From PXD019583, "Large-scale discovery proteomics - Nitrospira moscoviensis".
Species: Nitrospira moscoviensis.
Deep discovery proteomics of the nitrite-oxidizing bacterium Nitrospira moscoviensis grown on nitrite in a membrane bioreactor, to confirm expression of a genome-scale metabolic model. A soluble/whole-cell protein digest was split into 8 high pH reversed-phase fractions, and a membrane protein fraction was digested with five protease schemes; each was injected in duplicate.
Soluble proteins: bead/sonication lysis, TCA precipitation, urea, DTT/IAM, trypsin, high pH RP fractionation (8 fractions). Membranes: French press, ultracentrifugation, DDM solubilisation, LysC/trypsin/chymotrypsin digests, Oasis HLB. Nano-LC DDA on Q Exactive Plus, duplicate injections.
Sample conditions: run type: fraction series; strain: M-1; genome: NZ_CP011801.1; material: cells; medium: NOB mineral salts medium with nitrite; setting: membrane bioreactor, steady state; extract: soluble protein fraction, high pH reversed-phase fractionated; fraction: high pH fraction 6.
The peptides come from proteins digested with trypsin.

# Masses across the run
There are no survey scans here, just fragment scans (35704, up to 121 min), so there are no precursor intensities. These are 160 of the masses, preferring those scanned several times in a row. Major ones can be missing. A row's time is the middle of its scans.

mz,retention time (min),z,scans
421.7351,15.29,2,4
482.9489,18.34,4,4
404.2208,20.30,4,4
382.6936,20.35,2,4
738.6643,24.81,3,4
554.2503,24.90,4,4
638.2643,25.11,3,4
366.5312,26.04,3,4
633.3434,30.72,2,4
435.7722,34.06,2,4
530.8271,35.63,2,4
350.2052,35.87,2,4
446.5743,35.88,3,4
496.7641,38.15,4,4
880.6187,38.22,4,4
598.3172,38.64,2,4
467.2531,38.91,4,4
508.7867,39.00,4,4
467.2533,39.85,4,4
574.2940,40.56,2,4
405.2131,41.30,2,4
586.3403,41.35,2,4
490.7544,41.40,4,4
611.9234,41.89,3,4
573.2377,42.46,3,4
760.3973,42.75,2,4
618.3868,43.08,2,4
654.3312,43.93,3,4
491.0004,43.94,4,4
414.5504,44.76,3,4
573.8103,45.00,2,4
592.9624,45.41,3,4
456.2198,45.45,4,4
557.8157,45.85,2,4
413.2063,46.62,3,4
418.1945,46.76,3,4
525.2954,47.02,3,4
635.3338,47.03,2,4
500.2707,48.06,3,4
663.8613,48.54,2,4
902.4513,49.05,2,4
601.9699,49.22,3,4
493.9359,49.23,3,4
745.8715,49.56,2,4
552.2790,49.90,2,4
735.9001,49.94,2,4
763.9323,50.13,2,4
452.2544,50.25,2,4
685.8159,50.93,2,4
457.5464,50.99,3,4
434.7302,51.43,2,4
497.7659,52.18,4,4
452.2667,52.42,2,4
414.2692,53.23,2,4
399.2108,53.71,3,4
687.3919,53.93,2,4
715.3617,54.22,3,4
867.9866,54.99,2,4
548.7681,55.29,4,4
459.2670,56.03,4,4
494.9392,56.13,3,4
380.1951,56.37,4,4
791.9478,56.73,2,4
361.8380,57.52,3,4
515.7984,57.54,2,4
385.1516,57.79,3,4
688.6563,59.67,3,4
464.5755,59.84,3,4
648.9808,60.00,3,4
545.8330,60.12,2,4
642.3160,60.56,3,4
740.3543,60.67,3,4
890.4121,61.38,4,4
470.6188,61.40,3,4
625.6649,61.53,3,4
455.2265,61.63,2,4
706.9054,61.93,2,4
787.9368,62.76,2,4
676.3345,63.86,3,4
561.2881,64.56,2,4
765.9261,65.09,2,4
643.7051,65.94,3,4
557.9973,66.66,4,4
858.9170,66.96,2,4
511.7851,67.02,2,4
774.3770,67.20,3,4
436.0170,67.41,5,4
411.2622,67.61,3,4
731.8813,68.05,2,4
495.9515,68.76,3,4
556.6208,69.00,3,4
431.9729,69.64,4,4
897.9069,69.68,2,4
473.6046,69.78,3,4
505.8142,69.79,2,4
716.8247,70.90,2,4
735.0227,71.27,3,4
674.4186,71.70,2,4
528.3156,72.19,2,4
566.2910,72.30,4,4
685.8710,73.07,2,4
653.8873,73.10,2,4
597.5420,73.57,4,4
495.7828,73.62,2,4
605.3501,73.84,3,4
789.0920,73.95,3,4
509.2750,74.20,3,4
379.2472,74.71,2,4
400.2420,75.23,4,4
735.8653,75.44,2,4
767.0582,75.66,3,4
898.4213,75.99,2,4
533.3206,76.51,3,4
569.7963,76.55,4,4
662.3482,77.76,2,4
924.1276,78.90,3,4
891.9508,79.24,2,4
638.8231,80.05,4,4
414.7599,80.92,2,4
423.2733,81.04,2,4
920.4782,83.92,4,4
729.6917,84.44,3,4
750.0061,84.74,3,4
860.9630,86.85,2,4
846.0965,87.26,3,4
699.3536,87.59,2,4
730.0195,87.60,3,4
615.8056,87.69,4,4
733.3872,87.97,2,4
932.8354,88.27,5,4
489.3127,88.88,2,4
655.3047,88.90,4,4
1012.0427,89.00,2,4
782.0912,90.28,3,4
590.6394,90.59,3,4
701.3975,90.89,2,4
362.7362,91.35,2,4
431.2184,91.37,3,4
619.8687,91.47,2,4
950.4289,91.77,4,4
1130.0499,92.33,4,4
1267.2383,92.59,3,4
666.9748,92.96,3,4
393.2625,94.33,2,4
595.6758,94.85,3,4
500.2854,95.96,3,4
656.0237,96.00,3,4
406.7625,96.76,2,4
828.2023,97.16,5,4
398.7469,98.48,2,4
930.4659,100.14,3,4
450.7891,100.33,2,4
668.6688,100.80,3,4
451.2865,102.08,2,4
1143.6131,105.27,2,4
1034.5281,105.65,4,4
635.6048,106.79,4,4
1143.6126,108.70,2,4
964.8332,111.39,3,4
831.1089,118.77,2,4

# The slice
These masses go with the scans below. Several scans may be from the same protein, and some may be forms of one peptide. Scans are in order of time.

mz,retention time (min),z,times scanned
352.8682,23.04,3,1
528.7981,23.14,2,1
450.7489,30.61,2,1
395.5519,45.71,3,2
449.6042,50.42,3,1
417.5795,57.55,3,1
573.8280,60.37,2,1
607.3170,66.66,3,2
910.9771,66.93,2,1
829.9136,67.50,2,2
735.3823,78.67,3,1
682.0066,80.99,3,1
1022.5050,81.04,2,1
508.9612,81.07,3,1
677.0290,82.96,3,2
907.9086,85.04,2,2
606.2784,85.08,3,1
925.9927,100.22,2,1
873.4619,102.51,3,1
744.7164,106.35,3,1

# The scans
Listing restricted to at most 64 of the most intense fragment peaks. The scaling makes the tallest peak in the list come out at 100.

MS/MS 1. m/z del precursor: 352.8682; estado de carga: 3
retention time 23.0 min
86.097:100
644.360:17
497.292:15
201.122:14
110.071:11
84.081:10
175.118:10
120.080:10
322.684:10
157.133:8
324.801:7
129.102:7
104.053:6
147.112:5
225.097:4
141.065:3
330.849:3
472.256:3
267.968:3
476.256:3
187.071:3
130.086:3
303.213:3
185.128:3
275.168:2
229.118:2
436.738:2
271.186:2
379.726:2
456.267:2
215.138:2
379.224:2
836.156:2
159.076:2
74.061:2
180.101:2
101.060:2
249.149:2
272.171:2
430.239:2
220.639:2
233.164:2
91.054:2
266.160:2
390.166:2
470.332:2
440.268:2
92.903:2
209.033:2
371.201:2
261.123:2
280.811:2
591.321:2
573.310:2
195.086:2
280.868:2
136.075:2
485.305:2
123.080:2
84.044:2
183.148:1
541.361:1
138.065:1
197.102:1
Possible sequences:
- LADIFGHKR: 99%
From: phenylalanine--tRNA ligase (pheT, A0A0K2G731)
Interpreted peaks: 175.118 y1, 303.213 y2, 440.268 y3, 220.639 y3^2, 497.292 y4, 249.149 y4^2, 644.360 y5, 322.684 y5^2, 379.224 y6^2, 436.738 y7^2, 472.256 y8^2, 185.128 b2, 157.133 a2, 159.076 internal-AD-CO, 187.071 internal-AD, 195.086 internal-GH, 201.122 internal-DI-CO, 229.118 internal-DI, 266.160 internal-HK, 84.081 Imm-K-NH3, 86.097 Imm-L/I, 110.071 Imm-H, 120.080 Imm-F

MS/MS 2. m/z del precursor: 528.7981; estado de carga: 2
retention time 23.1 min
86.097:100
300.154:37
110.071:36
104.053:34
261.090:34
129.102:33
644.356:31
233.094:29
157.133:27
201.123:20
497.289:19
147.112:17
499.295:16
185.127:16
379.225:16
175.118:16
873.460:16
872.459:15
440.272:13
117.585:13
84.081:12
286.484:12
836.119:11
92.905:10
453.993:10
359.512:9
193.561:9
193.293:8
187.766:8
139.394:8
Same neutral mass as scan 1, in a different charge state and at about the same time. The peaks in common include scan 1's b2, y1, y3, y4, y5 and y6^2.
Possible sequences:
- LADIFGHKR: 99%
From: phenylalanine--tRNA ligase (pheT, A0A0K2G731)
Interpreted peaks: 175.118 y1, 440.272 y3, 497.289 y4, 644.356 y5, 379.225 y6^2, 872.459 y7, 185.127 b2, 300.154 b3, 157.133 a2, 84.081 Imm-K-NH3, 86.097 Imm-L/I, 110.071 Imm-H, 873.460 y7 M+1

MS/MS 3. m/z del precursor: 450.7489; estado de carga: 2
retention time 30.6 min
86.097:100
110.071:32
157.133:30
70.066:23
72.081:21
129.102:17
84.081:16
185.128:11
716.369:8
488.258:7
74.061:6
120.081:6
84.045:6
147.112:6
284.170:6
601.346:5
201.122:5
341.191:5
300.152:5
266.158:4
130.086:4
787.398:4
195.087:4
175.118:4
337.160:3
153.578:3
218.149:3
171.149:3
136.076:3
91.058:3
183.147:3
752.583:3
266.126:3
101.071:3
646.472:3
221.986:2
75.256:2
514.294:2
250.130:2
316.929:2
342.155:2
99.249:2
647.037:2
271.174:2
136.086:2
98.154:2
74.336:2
Compared with scan 2, the neutral mass is about 156.10 Da lighter. Shared peaks include that scan's b2 and b3. Shifted by that mass: scan 2's y3 to 284.170 (y2 here), y4 to 341.191 (y3 here), y5 to 488.258 (y4 here), y7 to 716.369 (y6 here).
Possible sequences:
- LADIFGHK: 99%
From: phenylalanine--tRNA ligase (pheT, A0A0K2G731)
Interpreted peaks: 147.112 y1, 284.170 y2, 341.191 y3, 488.258 y4, 601.346 y5, 716.369 y6, 787.398 y7, 185.128 b2, 300.152 b3, 129.102 y1-H2O, 130.086 y1-NH3, 266.158 y2-H2O, 157.133 a2, 195.087 internal-GH, 342.155 internal-FGH, 84.081 Imm-K-NH3, 86.097 Imm-L/I, 110.071 Imm-H, 120.081 Imm-F

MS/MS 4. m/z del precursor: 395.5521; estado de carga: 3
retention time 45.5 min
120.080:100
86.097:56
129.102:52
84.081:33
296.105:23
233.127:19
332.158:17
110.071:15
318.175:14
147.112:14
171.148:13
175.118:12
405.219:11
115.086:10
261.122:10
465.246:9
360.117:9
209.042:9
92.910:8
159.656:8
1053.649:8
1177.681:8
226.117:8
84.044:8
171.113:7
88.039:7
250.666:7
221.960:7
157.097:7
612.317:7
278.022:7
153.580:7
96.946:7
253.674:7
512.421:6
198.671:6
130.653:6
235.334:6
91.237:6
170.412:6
Possible sequences:
- LKPYAFFGNK: 90%
From: phenylalanine--tRNA ligase (pheT, A0A0K2G731)
Interpreted peaks: 147.112 y1, 318.175 y3, 465.246 y4, 233.127 y4^2, 612.317 y5, 129.102 y1-H2O, 332.158 internal-PYA, 84.081 Imm-K-NH3, 86.097 Imm-L/I, 120.080 Imm-F

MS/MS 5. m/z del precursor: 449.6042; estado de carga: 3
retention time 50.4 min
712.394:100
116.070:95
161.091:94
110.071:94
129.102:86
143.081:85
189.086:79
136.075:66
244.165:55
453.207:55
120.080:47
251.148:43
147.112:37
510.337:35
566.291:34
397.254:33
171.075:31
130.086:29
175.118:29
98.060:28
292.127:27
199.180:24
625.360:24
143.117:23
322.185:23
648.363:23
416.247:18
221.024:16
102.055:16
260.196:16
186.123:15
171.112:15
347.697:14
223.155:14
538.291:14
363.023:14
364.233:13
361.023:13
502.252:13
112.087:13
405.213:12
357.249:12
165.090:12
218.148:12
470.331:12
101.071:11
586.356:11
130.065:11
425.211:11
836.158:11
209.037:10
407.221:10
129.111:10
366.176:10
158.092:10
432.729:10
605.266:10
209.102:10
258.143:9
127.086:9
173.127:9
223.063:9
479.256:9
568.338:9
Possible sequences:
- KTVSIGIYQLPK: 90%
From: phenylalanine--tRNA ligase (pheT, A0A0K2G731)
Interpreted peaks: 147.112 y1, 244.165 y2, 357.249 y3, 648.363 y5, 416.247 b4, 586.356 b6, 129.102 y1-H2O, 130.086 y1-NH3, 568.338 b6-H2O, 101.071 Imm-Q, 136.075 Imm-Y

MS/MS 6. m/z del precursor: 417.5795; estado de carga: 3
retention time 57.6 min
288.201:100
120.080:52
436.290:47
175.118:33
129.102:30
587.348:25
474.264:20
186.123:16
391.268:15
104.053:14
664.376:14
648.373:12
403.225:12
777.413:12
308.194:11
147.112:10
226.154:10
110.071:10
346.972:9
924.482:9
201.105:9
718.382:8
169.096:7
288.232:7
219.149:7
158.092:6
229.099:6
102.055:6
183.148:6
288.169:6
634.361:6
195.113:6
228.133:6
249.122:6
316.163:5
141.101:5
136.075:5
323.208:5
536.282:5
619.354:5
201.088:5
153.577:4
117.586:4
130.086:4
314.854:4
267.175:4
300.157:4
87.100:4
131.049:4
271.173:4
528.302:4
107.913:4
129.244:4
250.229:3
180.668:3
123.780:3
Possible sequences:
- KPPIPMLADLR: 99%
From: Replicative DNA helicase (dnaC, A0A0K2GGT0)
Interpreted peaks: 175.118 y1, 288.201 y2, 403.225 y3, 474.264 y4, 587.348 y5, 718.382 y6, 226.154 b2, 323.208 b3, 436.290 b4, 267.175 b5^2, 664.376 b6, 158.092 y1-NH3, 271.173 y2-NH3, 195.113 internal-PP, 201.105 internal-PM-CO, 229.099 internal-PM, 308.194 internal-PPI, 104.053 Imm-M

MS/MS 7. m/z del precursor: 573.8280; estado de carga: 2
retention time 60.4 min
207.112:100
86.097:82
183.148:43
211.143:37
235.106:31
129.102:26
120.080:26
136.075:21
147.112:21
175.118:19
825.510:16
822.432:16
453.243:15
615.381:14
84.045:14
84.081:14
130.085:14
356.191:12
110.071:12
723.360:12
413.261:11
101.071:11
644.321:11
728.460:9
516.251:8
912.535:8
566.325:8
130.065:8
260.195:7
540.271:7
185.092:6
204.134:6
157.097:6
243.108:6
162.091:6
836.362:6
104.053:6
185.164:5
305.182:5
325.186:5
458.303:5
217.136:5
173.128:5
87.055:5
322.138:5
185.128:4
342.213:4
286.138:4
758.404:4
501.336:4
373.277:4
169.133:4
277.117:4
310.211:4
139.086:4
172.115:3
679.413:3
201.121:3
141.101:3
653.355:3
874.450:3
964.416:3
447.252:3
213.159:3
Possible sequences:
- SFSPINQIIK: 99%
From: Replicative DNA helicase (dnaC, A0A0K2GGT0)
Interpreted peaks: 147.112 y1, 260.195 y2, 373.277 y3, 501.336 y4, 615.381 y5, 728.460 y6, 825.510 y7, 413.261 y7^2, 912.535 y8, 235.106 b2, 322.138 b3, 129.102 y1-H2O, 130.085 y1-NH3, 207.112 a2, 157.097 internal-SP-CO, 185.092 internal-SP, 243.108 internal-NQ, 325.186 internal-PIN, 356.191 internal-INQ, 453.243 internal-PINQ, 566.325 internal-PINQI, 679.413 internal-PINQII, 84.045 Imm-Q-NH3, 84.081 Imm-K-NH3, 86.097 Imm-L/I, 87.055 Imm-N, 101.071 Imm-Q, 120.080 Imm-F
Probably mixed in: LPIVFEAATGK [z=2] - 204.134 y2, 211.143 b2, 305.182 y3, 447.252 y5, 723.360 y7, 822.432 y8

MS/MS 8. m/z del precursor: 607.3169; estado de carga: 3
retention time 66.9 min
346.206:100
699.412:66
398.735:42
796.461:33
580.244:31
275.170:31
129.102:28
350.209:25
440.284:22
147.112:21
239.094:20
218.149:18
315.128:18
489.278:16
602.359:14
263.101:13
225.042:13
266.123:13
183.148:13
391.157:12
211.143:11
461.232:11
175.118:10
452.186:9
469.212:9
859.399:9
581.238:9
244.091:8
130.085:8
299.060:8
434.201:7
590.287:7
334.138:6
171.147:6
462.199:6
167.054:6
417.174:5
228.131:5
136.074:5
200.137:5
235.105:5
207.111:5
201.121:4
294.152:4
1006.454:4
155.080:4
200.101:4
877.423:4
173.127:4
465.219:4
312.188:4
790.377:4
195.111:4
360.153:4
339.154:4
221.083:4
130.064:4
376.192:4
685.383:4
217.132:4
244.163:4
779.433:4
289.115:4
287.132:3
Possible sequences:
- DAQHQPLSFPPIINSR: 99%
From: phenylalanine--tRNA ligase (pheT, A0A0K2G731)
Interpreted peaks: 175.118 y1, 376.192 y3, 489.278 y4, 602.359 y5, 699.412 y6, 350.209 y6^2, 796.461 y7, 398.735 y7^2, 315.128 b3, 452.186 b4, 580.244 b5, 339.154 b6^2, 790.377 b7, 779.433 y7-NH3, 859.399 b8-H2O, 287.132 a3, 465.219 internal-AQHQ

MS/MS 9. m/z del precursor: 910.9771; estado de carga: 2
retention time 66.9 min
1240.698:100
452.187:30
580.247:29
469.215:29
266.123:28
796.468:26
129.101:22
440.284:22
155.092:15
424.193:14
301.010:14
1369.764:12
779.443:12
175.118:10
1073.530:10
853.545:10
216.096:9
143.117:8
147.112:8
Possible sequences:
- DAQHQPLSFPPIINSR selected as M+1: 90%
From: phenylalanine--tRNA ligase (pheT, A0A0K2G731)
Interpreted peaks: 175.118 y1, 796.468 y7, 1240.698 y11, 452.187 b4, 580.247 b5, 779.443 y7-NH3, 424.193 a4, 266.123 internal-QH

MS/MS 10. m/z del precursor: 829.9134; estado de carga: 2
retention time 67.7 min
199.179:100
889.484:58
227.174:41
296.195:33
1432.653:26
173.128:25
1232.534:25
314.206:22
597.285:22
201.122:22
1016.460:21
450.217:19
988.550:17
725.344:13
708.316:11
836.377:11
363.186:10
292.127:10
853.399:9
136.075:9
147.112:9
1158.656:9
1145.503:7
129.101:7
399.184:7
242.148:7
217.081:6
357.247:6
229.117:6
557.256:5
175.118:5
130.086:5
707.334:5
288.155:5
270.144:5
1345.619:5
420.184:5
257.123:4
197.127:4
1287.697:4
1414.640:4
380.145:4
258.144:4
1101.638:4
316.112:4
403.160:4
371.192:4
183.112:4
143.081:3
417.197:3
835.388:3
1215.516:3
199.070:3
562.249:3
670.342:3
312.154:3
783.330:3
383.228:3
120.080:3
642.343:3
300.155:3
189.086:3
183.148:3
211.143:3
Possible sequences:
- IISLSEYQQFSSEK: 99%
From: Cupin type-2 domain-containing protein (NITMOv2_3236, A0A0K2GFA1)
Interpreted peaks: 147.112 y1, 363.186 y3, 450.217 y4, 597.285 y5, 725.344 y6, 853.399 y7, 1016.460 y8, 1145.503 y9, 1232.534 y10, 1345.619 y11, 1432.653 y12, 227.174 b2, 314.206 b3, 129.101 y1-H2O, 130.086 y1-NH3, 258.144 y2-H2O, 707.334 y6-H2O, 708.316 y6-NH3, 835.388 y7-H2O, 836.377 y7-NH3, 1215.516 y10-NH3, 1414.640 y12-H2O, 296.195 b3-H2O, 199.179 a2, 173.128 internal-IS-CO, 183.112 internal-IS-H2O, 189.086 internal-SE-CO, 199.070 internal-SE-H2O, 201.122 internal-IS, 217.081 internal-SE, 257.123 internal-QQ, 270.144 internal-SLS-H2O, 288.155 internal-SLS, 292.127 internal-YQ, 380.145 internal-SEY, 417.197 internal-SLSE, 420.184 internal-YQQ, 120.080 Imm-F, 136.075 Imm-Y

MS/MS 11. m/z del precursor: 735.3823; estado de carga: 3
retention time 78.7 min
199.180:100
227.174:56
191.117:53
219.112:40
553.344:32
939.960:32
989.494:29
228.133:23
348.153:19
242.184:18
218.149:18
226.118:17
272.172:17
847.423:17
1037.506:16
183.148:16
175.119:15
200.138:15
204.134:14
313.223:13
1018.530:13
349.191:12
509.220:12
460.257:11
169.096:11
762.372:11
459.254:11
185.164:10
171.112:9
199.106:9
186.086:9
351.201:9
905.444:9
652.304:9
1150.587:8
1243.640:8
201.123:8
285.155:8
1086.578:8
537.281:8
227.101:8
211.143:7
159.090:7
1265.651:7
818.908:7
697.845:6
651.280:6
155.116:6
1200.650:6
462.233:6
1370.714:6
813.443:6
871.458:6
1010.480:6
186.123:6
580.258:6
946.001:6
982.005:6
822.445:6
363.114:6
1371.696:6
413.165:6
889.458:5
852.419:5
Possible sequences:
- LIVGQGLEEVRPYVAAC[Carbamidomethyl]MAK: 90%
From: phenylalanine--tRNA ligase (pheT, A0A0K2G731)
Interpreted peaks: 218.149 y2, 349.191 y3, 509.220 y4, 580.258 y5, 1010.480 y9, 1265.651 y11, 697.845 y12^2, 762.372 y13^2, 818.908 y14^2, 847.423 y15^2, 939.960 y17^2, 989.494 y18^2, 227.174 b2, 200.138 y2-H2O, 201.123 y2-NH3, 199.180 a2, 285.155 internal-VGQ, 363.114 internal-AC[Carbamidomethyl]M
Probably mixed in: IKAPISSDKLIGQTVDWFGK [z=3] - 204.134 y2, 242.184 b2, 313.223 b3, 351.201 y3, 537.281 y4, 652.304 y5, 852.419 y7, 1037.506 y9, 1150.587 y10

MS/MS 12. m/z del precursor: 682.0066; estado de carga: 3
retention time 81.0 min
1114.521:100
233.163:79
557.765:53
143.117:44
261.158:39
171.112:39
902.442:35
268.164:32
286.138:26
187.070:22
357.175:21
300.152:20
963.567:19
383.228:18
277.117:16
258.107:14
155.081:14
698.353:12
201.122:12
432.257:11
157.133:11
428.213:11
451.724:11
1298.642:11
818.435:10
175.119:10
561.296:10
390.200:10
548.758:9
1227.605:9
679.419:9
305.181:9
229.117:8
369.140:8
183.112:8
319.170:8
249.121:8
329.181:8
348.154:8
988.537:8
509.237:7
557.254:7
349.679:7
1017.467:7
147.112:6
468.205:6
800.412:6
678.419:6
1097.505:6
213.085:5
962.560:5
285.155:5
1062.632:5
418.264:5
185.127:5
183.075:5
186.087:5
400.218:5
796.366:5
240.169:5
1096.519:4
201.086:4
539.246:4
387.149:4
Possible sequences:
- LFEAGEVAIPDGFHELGSR: 99%
From: phenylalanine--tRNA ligase (pheT, A0A0K2G731)
Interpreted peaks: 175.119 y1, 319.170 y3, 432.257 y4, 561.296 y5, 698.353 y6, 349.679 y6^2, 902.442 y8, 451.724 y8^2, 1017.467 y9, 509.237 y9^2, 1114.521 y10, 557.765 y10^2, 1227.605 y11, 1298.642 y12, 261.158 b2, 390.200 b3, 1096.519 y10-H2O, 548.758 y10-H2O^2, 233.163 a2, 143.117 internal-VA-CO, 157.133 internal-AI-CO, 171.112 internal-VA, 183.075 internal-EA-H2O, 185.127 internal-AI, 187.070 internal-GE, 201.086 internal-EA, 201.122 internal-EV-CO, 213.085 internal-PD, 229.117 internal-EV, 249.121 internal-FE-CO, 258.107 internal-EAG, 277.117 internal-FE, 286.138 internal-GEV, 300.152 internal-EVA, 348.154 internal-FEA, 357.175 internal-AGEV, 387.149 internal-EAGE

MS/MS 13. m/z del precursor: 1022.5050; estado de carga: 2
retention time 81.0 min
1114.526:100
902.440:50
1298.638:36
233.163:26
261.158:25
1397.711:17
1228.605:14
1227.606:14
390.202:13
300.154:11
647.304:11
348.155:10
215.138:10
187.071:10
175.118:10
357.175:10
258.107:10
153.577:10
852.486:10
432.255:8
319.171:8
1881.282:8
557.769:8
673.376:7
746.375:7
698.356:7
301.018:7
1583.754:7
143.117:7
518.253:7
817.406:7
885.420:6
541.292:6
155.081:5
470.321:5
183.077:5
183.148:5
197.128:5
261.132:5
The same neutral mass as scan 12, in a different charge state and at about the same time. The peaks in common include scan 12's y3, y4, y6, y8, y10, y10^2, y11 and y12.
Possible sequences:
- LFEAGEVAIPDGFHELGSR: 99%
From: phenylalanine--tRNA ligase (pheT, A0A0K2G731)
Interpreted peaks: 175.118 y1, 319.171 y3, 432.255 y4, 698.356 y6, 902.440 y8, 1114.526 y10, 557.769 y10^2, 1227.606 y11, 1298.638 y12, 1397.711 y13, 1583.754 y15, 261.158 b2, 390.202 b3, 518.253 b5, 647.304 b6, 746.375 b7, 817.406 b8, 885.420 y8-NH3, 233.163 a2, 187.071 internal-GE, 258.107 internal-EAG, 300.154 internal-EVA, 348.155 internal-FEA, 357.175 internal-AGEV, 1228.605 y11 M+1

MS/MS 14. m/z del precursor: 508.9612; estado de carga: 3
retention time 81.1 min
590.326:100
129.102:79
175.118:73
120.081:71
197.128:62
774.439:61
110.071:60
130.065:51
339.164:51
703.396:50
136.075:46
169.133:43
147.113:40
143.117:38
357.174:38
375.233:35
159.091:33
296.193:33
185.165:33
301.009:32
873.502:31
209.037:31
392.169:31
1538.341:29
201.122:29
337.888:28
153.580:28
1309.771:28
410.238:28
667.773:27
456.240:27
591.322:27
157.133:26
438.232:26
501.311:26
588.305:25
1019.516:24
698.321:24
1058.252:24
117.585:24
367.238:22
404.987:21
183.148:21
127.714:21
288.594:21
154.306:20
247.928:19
Possible sequences:
- ELNVPVVALSQLSR: 99%
From: Replicative DNA helicase (dnaC, A0A0K2GGT0)
Interpreted peaks: 175.118 y1, 375.233 y3, 590.326 y5, 703.396 y6, 774.439 y7, 873.502 y8, 357.174 b3, 456.240 b4, 339.164 b3-H2O, 438.232 b4-H2O, 296.193 internal-VPV, 410.238 internal-NVPV

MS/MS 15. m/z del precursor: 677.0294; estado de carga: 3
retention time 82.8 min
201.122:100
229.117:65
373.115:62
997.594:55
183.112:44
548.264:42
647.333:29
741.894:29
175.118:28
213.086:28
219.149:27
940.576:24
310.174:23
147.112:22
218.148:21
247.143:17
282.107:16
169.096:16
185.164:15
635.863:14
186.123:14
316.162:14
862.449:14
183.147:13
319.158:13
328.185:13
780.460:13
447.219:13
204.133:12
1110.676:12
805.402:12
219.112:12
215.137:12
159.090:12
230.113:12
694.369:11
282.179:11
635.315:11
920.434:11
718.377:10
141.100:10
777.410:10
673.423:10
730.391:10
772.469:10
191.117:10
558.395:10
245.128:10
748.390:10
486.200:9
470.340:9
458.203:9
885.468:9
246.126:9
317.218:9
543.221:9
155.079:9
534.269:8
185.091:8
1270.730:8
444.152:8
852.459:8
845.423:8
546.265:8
Possible sequences: not identified

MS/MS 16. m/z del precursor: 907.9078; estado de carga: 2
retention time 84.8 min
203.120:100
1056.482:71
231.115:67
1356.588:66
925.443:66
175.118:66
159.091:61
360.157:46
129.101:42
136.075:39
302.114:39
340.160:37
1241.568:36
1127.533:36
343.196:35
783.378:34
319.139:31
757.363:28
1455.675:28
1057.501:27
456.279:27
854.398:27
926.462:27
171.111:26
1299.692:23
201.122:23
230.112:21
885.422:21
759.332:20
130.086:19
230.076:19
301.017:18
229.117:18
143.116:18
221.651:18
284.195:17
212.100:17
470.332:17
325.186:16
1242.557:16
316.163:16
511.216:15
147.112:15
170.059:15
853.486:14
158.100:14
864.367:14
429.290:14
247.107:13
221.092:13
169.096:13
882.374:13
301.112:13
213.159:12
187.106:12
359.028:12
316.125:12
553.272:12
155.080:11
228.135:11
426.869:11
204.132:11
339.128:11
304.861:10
Possible sequences:
- MVEVDNAMAATFSC[Carbamidomethyl]LR: 99%
From: phenylalanine--tRNA ligase (pheT, A0A0K2G731)
Interpreted peaks: 175.118 y1, 783.378 y6, 925.443 y8, 1056.482 y9, 1127.533 y10, 1241.568 y11, 1356.588 y12, 1455.675 y13, 231.115 b2, 360.157 b3, 759.332 b7, 203.120 a2, 301.112 internal-DNA

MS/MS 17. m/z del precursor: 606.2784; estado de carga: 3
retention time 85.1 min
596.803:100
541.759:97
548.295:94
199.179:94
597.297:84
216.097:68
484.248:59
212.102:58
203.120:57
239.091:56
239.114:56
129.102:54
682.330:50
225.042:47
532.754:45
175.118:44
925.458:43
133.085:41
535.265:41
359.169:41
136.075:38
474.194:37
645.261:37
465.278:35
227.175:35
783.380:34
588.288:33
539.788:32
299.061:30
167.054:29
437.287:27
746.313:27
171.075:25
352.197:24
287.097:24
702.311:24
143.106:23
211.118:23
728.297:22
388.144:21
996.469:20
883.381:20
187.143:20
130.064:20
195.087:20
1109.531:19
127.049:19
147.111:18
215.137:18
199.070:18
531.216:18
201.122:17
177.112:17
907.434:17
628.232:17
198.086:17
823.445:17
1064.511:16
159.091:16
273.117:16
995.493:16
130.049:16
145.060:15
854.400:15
Possible sequences:
- MVEVDNAMAATFSC[Carbamidomethyl]LR selected as M+2: 90%
From: phenylalanine--tRNA ligase (pheT, A0A0K2G731)
Interpreted peaks: 175.118 y1, 535.265 y4, 682.330 y5, 783.380 y6, 925.458 y8, 907.434 y8-H2O, 1109.531 y10-H2O, 203.120 a2

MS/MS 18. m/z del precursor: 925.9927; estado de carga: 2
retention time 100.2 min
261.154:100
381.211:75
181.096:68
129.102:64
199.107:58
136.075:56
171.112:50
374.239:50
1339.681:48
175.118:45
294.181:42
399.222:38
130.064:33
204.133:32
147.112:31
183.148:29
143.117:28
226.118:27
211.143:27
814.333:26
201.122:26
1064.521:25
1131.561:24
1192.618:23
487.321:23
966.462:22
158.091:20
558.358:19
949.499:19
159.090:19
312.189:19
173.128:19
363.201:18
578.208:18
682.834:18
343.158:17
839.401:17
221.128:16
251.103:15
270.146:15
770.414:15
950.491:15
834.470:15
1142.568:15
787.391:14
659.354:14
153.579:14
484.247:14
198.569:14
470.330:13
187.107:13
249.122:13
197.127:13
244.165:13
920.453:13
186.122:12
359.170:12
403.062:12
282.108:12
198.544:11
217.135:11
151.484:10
Possible sequences:
- PTISIFKDDFEALLGGK: 99%
From: phenylalanine--tRNA ligase (pheT, A0A0K2G731)
Interpreted peaks: 147.112 y1, 204.133 y2, 261.154 y3, 374.239 y4, 487.321 y5, 558.358 y6, 834.470 y8, 949.499 y9, 1064.521 y10, 1192.618 y11, 1339.681 y12, 199.107 b2, 312.189 b3, 399.222 b4, 682.834 b12^2, 129.102 y1-H2O, 186.122 y2-H2O, 187.107 y2-NH3, 181.096 b2-H2O, 294.181 b3-H2O, 381.211 b4-H2O, 171.112 a2, 173.128 internal-IS-CO, 201.122 internal-IS

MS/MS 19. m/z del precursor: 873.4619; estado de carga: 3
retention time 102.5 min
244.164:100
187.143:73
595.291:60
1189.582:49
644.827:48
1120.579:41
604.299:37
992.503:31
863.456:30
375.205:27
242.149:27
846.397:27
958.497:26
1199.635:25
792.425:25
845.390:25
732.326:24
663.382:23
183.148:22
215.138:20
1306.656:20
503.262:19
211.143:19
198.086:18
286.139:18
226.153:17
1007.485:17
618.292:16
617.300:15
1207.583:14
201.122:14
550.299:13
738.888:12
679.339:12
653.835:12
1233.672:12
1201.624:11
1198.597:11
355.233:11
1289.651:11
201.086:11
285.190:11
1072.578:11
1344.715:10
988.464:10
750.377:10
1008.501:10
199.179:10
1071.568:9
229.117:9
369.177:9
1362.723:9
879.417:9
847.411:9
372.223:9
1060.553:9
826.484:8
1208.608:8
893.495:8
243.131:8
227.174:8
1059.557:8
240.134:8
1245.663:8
Possible sequences:
- LPPQNLEAEQSVLGAILLDNGAMPK: 98%
From: Replicative DNA helicase (dnaC, A0A0K2GGT0)
Interpreted peaks: 244.164 y2, 375.205 y3, 503.262 y5, 617.300 y6, 732.326 y7, 958.497 y9, 1071.568 y10, 1199.635 y12, 211.143 b2, 550.299 b5, 663.382 b6, 792.425 b7, 863.456 b8, 992.503 b9, 1120.579 b10, 1207.583 b11, 1306.656 b12, 226.153 y2-H2O, 1189.582 b11-H2O, 1289.651 b12-NH3, 183.148 a2, 199.179 internal-IL-CO, 201.086 internal-EA, 201.122 internal-LD-CO, 215.138 internal-LE-CO, 227.174 internal-IL, 229.117 internal-LD, 242.149 internal-LGA, 243.131 internal-LE, 355.233 internal-LGAI, 679.339 internal-PPQNLE, 1072.578 y10 M+1

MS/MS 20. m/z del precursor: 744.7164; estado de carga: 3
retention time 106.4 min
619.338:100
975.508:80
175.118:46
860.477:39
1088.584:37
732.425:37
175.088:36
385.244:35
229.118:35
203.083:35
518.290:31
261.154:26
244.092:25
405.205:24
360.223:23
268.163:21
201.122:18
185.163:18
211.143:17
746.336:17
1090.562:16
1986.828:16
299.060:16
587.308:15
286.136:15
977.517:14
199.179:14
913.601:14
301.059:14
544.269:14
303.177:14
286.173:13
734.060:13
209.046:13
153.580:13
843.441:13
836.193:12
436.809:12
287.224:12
Possible sequences:
- AMLDLSDIGEVIDQITLTER: 99%
From: Replicative DNA helicase (dnaC, A0A0K2GGT0)
Interpreted peaks: 175.118 y1, 405.205 y3, 518.290 y4, 619.338 y5, 732.425 y6, 860.477 y7, 975.508 y8, 1088.584 y9, 203.083 b2, 544.269 b5, 746.336 b7, 843.441 y7-NH3, 175.088 a2, 201.122 internal-LS, 229.118 internal-LD, 244.092 internal-DQ, 286.136 internal-DIG

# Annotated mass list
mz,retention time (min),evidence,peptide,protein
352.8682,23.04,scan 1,LADIFGHKR,pheT
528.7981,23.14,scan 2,LADIFGHKR,pheT
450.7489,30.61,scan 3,LADIFGHK,pheT
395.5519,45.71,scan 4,LKPYAFFGNK,pheT
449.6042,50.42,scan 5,KTVSIGIYQLPK,pheT
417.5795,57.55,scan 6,KPPIPMLADLR,dnaC
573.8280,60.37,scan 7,SFSPINQIIK,dnaC
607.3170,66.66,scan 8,DAQHQPLSFPPIINSR,pheT
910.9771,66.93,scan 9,DAQHQPLSFPPIINSR selected as M+1,pheT
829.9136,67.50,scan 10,IISLSEYQQFSSEK,Cupin type-2 domain-containing protein (A0A0K2GFA1)
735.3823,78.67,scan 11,LIVGQGLEEVRPYVAAC[Carbamidomethyl]MAK,pheT
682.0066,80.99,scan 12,LFEAGEVAIPDGFHELGSR,pheT
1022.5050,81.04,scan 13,LFEAGEVAIPDGFHELGSR,pheT
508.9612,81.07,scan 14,ELNVPVVALSQLSR,dnaC
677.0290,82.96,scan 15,not assigned,-
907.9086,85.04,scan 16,MVEVDNAMAATFSC[Carbamidomethyl]LR,pheT
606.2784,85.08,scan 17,MVEVDNAMAATFSC[Carbamidomethyl]LR selected as M+2,pheT
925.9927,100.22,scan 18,PTISIFKDDFEALLGGK,pheT
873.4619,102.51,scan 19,LPPQNLEAEQSVLGAILLDNGAMPK,dnaC
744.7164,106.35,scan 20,AMLDLSDIGEVIDQITLTER,dnaC

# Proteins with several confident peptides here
- Scans 1, 2, 3, 4, 5, 8, 9, 11, 12, 13, 16, 17 and 18: 9 peptides of phenylalanine--tRNA ligase (pheT, A0A0K2G731). These scans cover residues 2-18, 79-88, 95-114, 133-153, 209-224, 421-436 and 459-477 of its 571 residues.
- Scans 6, 7, 14, 19 and 20: 5 peptides of Replicative DNA helicase (dnaC, A0A0K2GGT0). These scans cover residues 30-54, 75-94, 179-188, 372-385 and 391-401 of its 466 residues.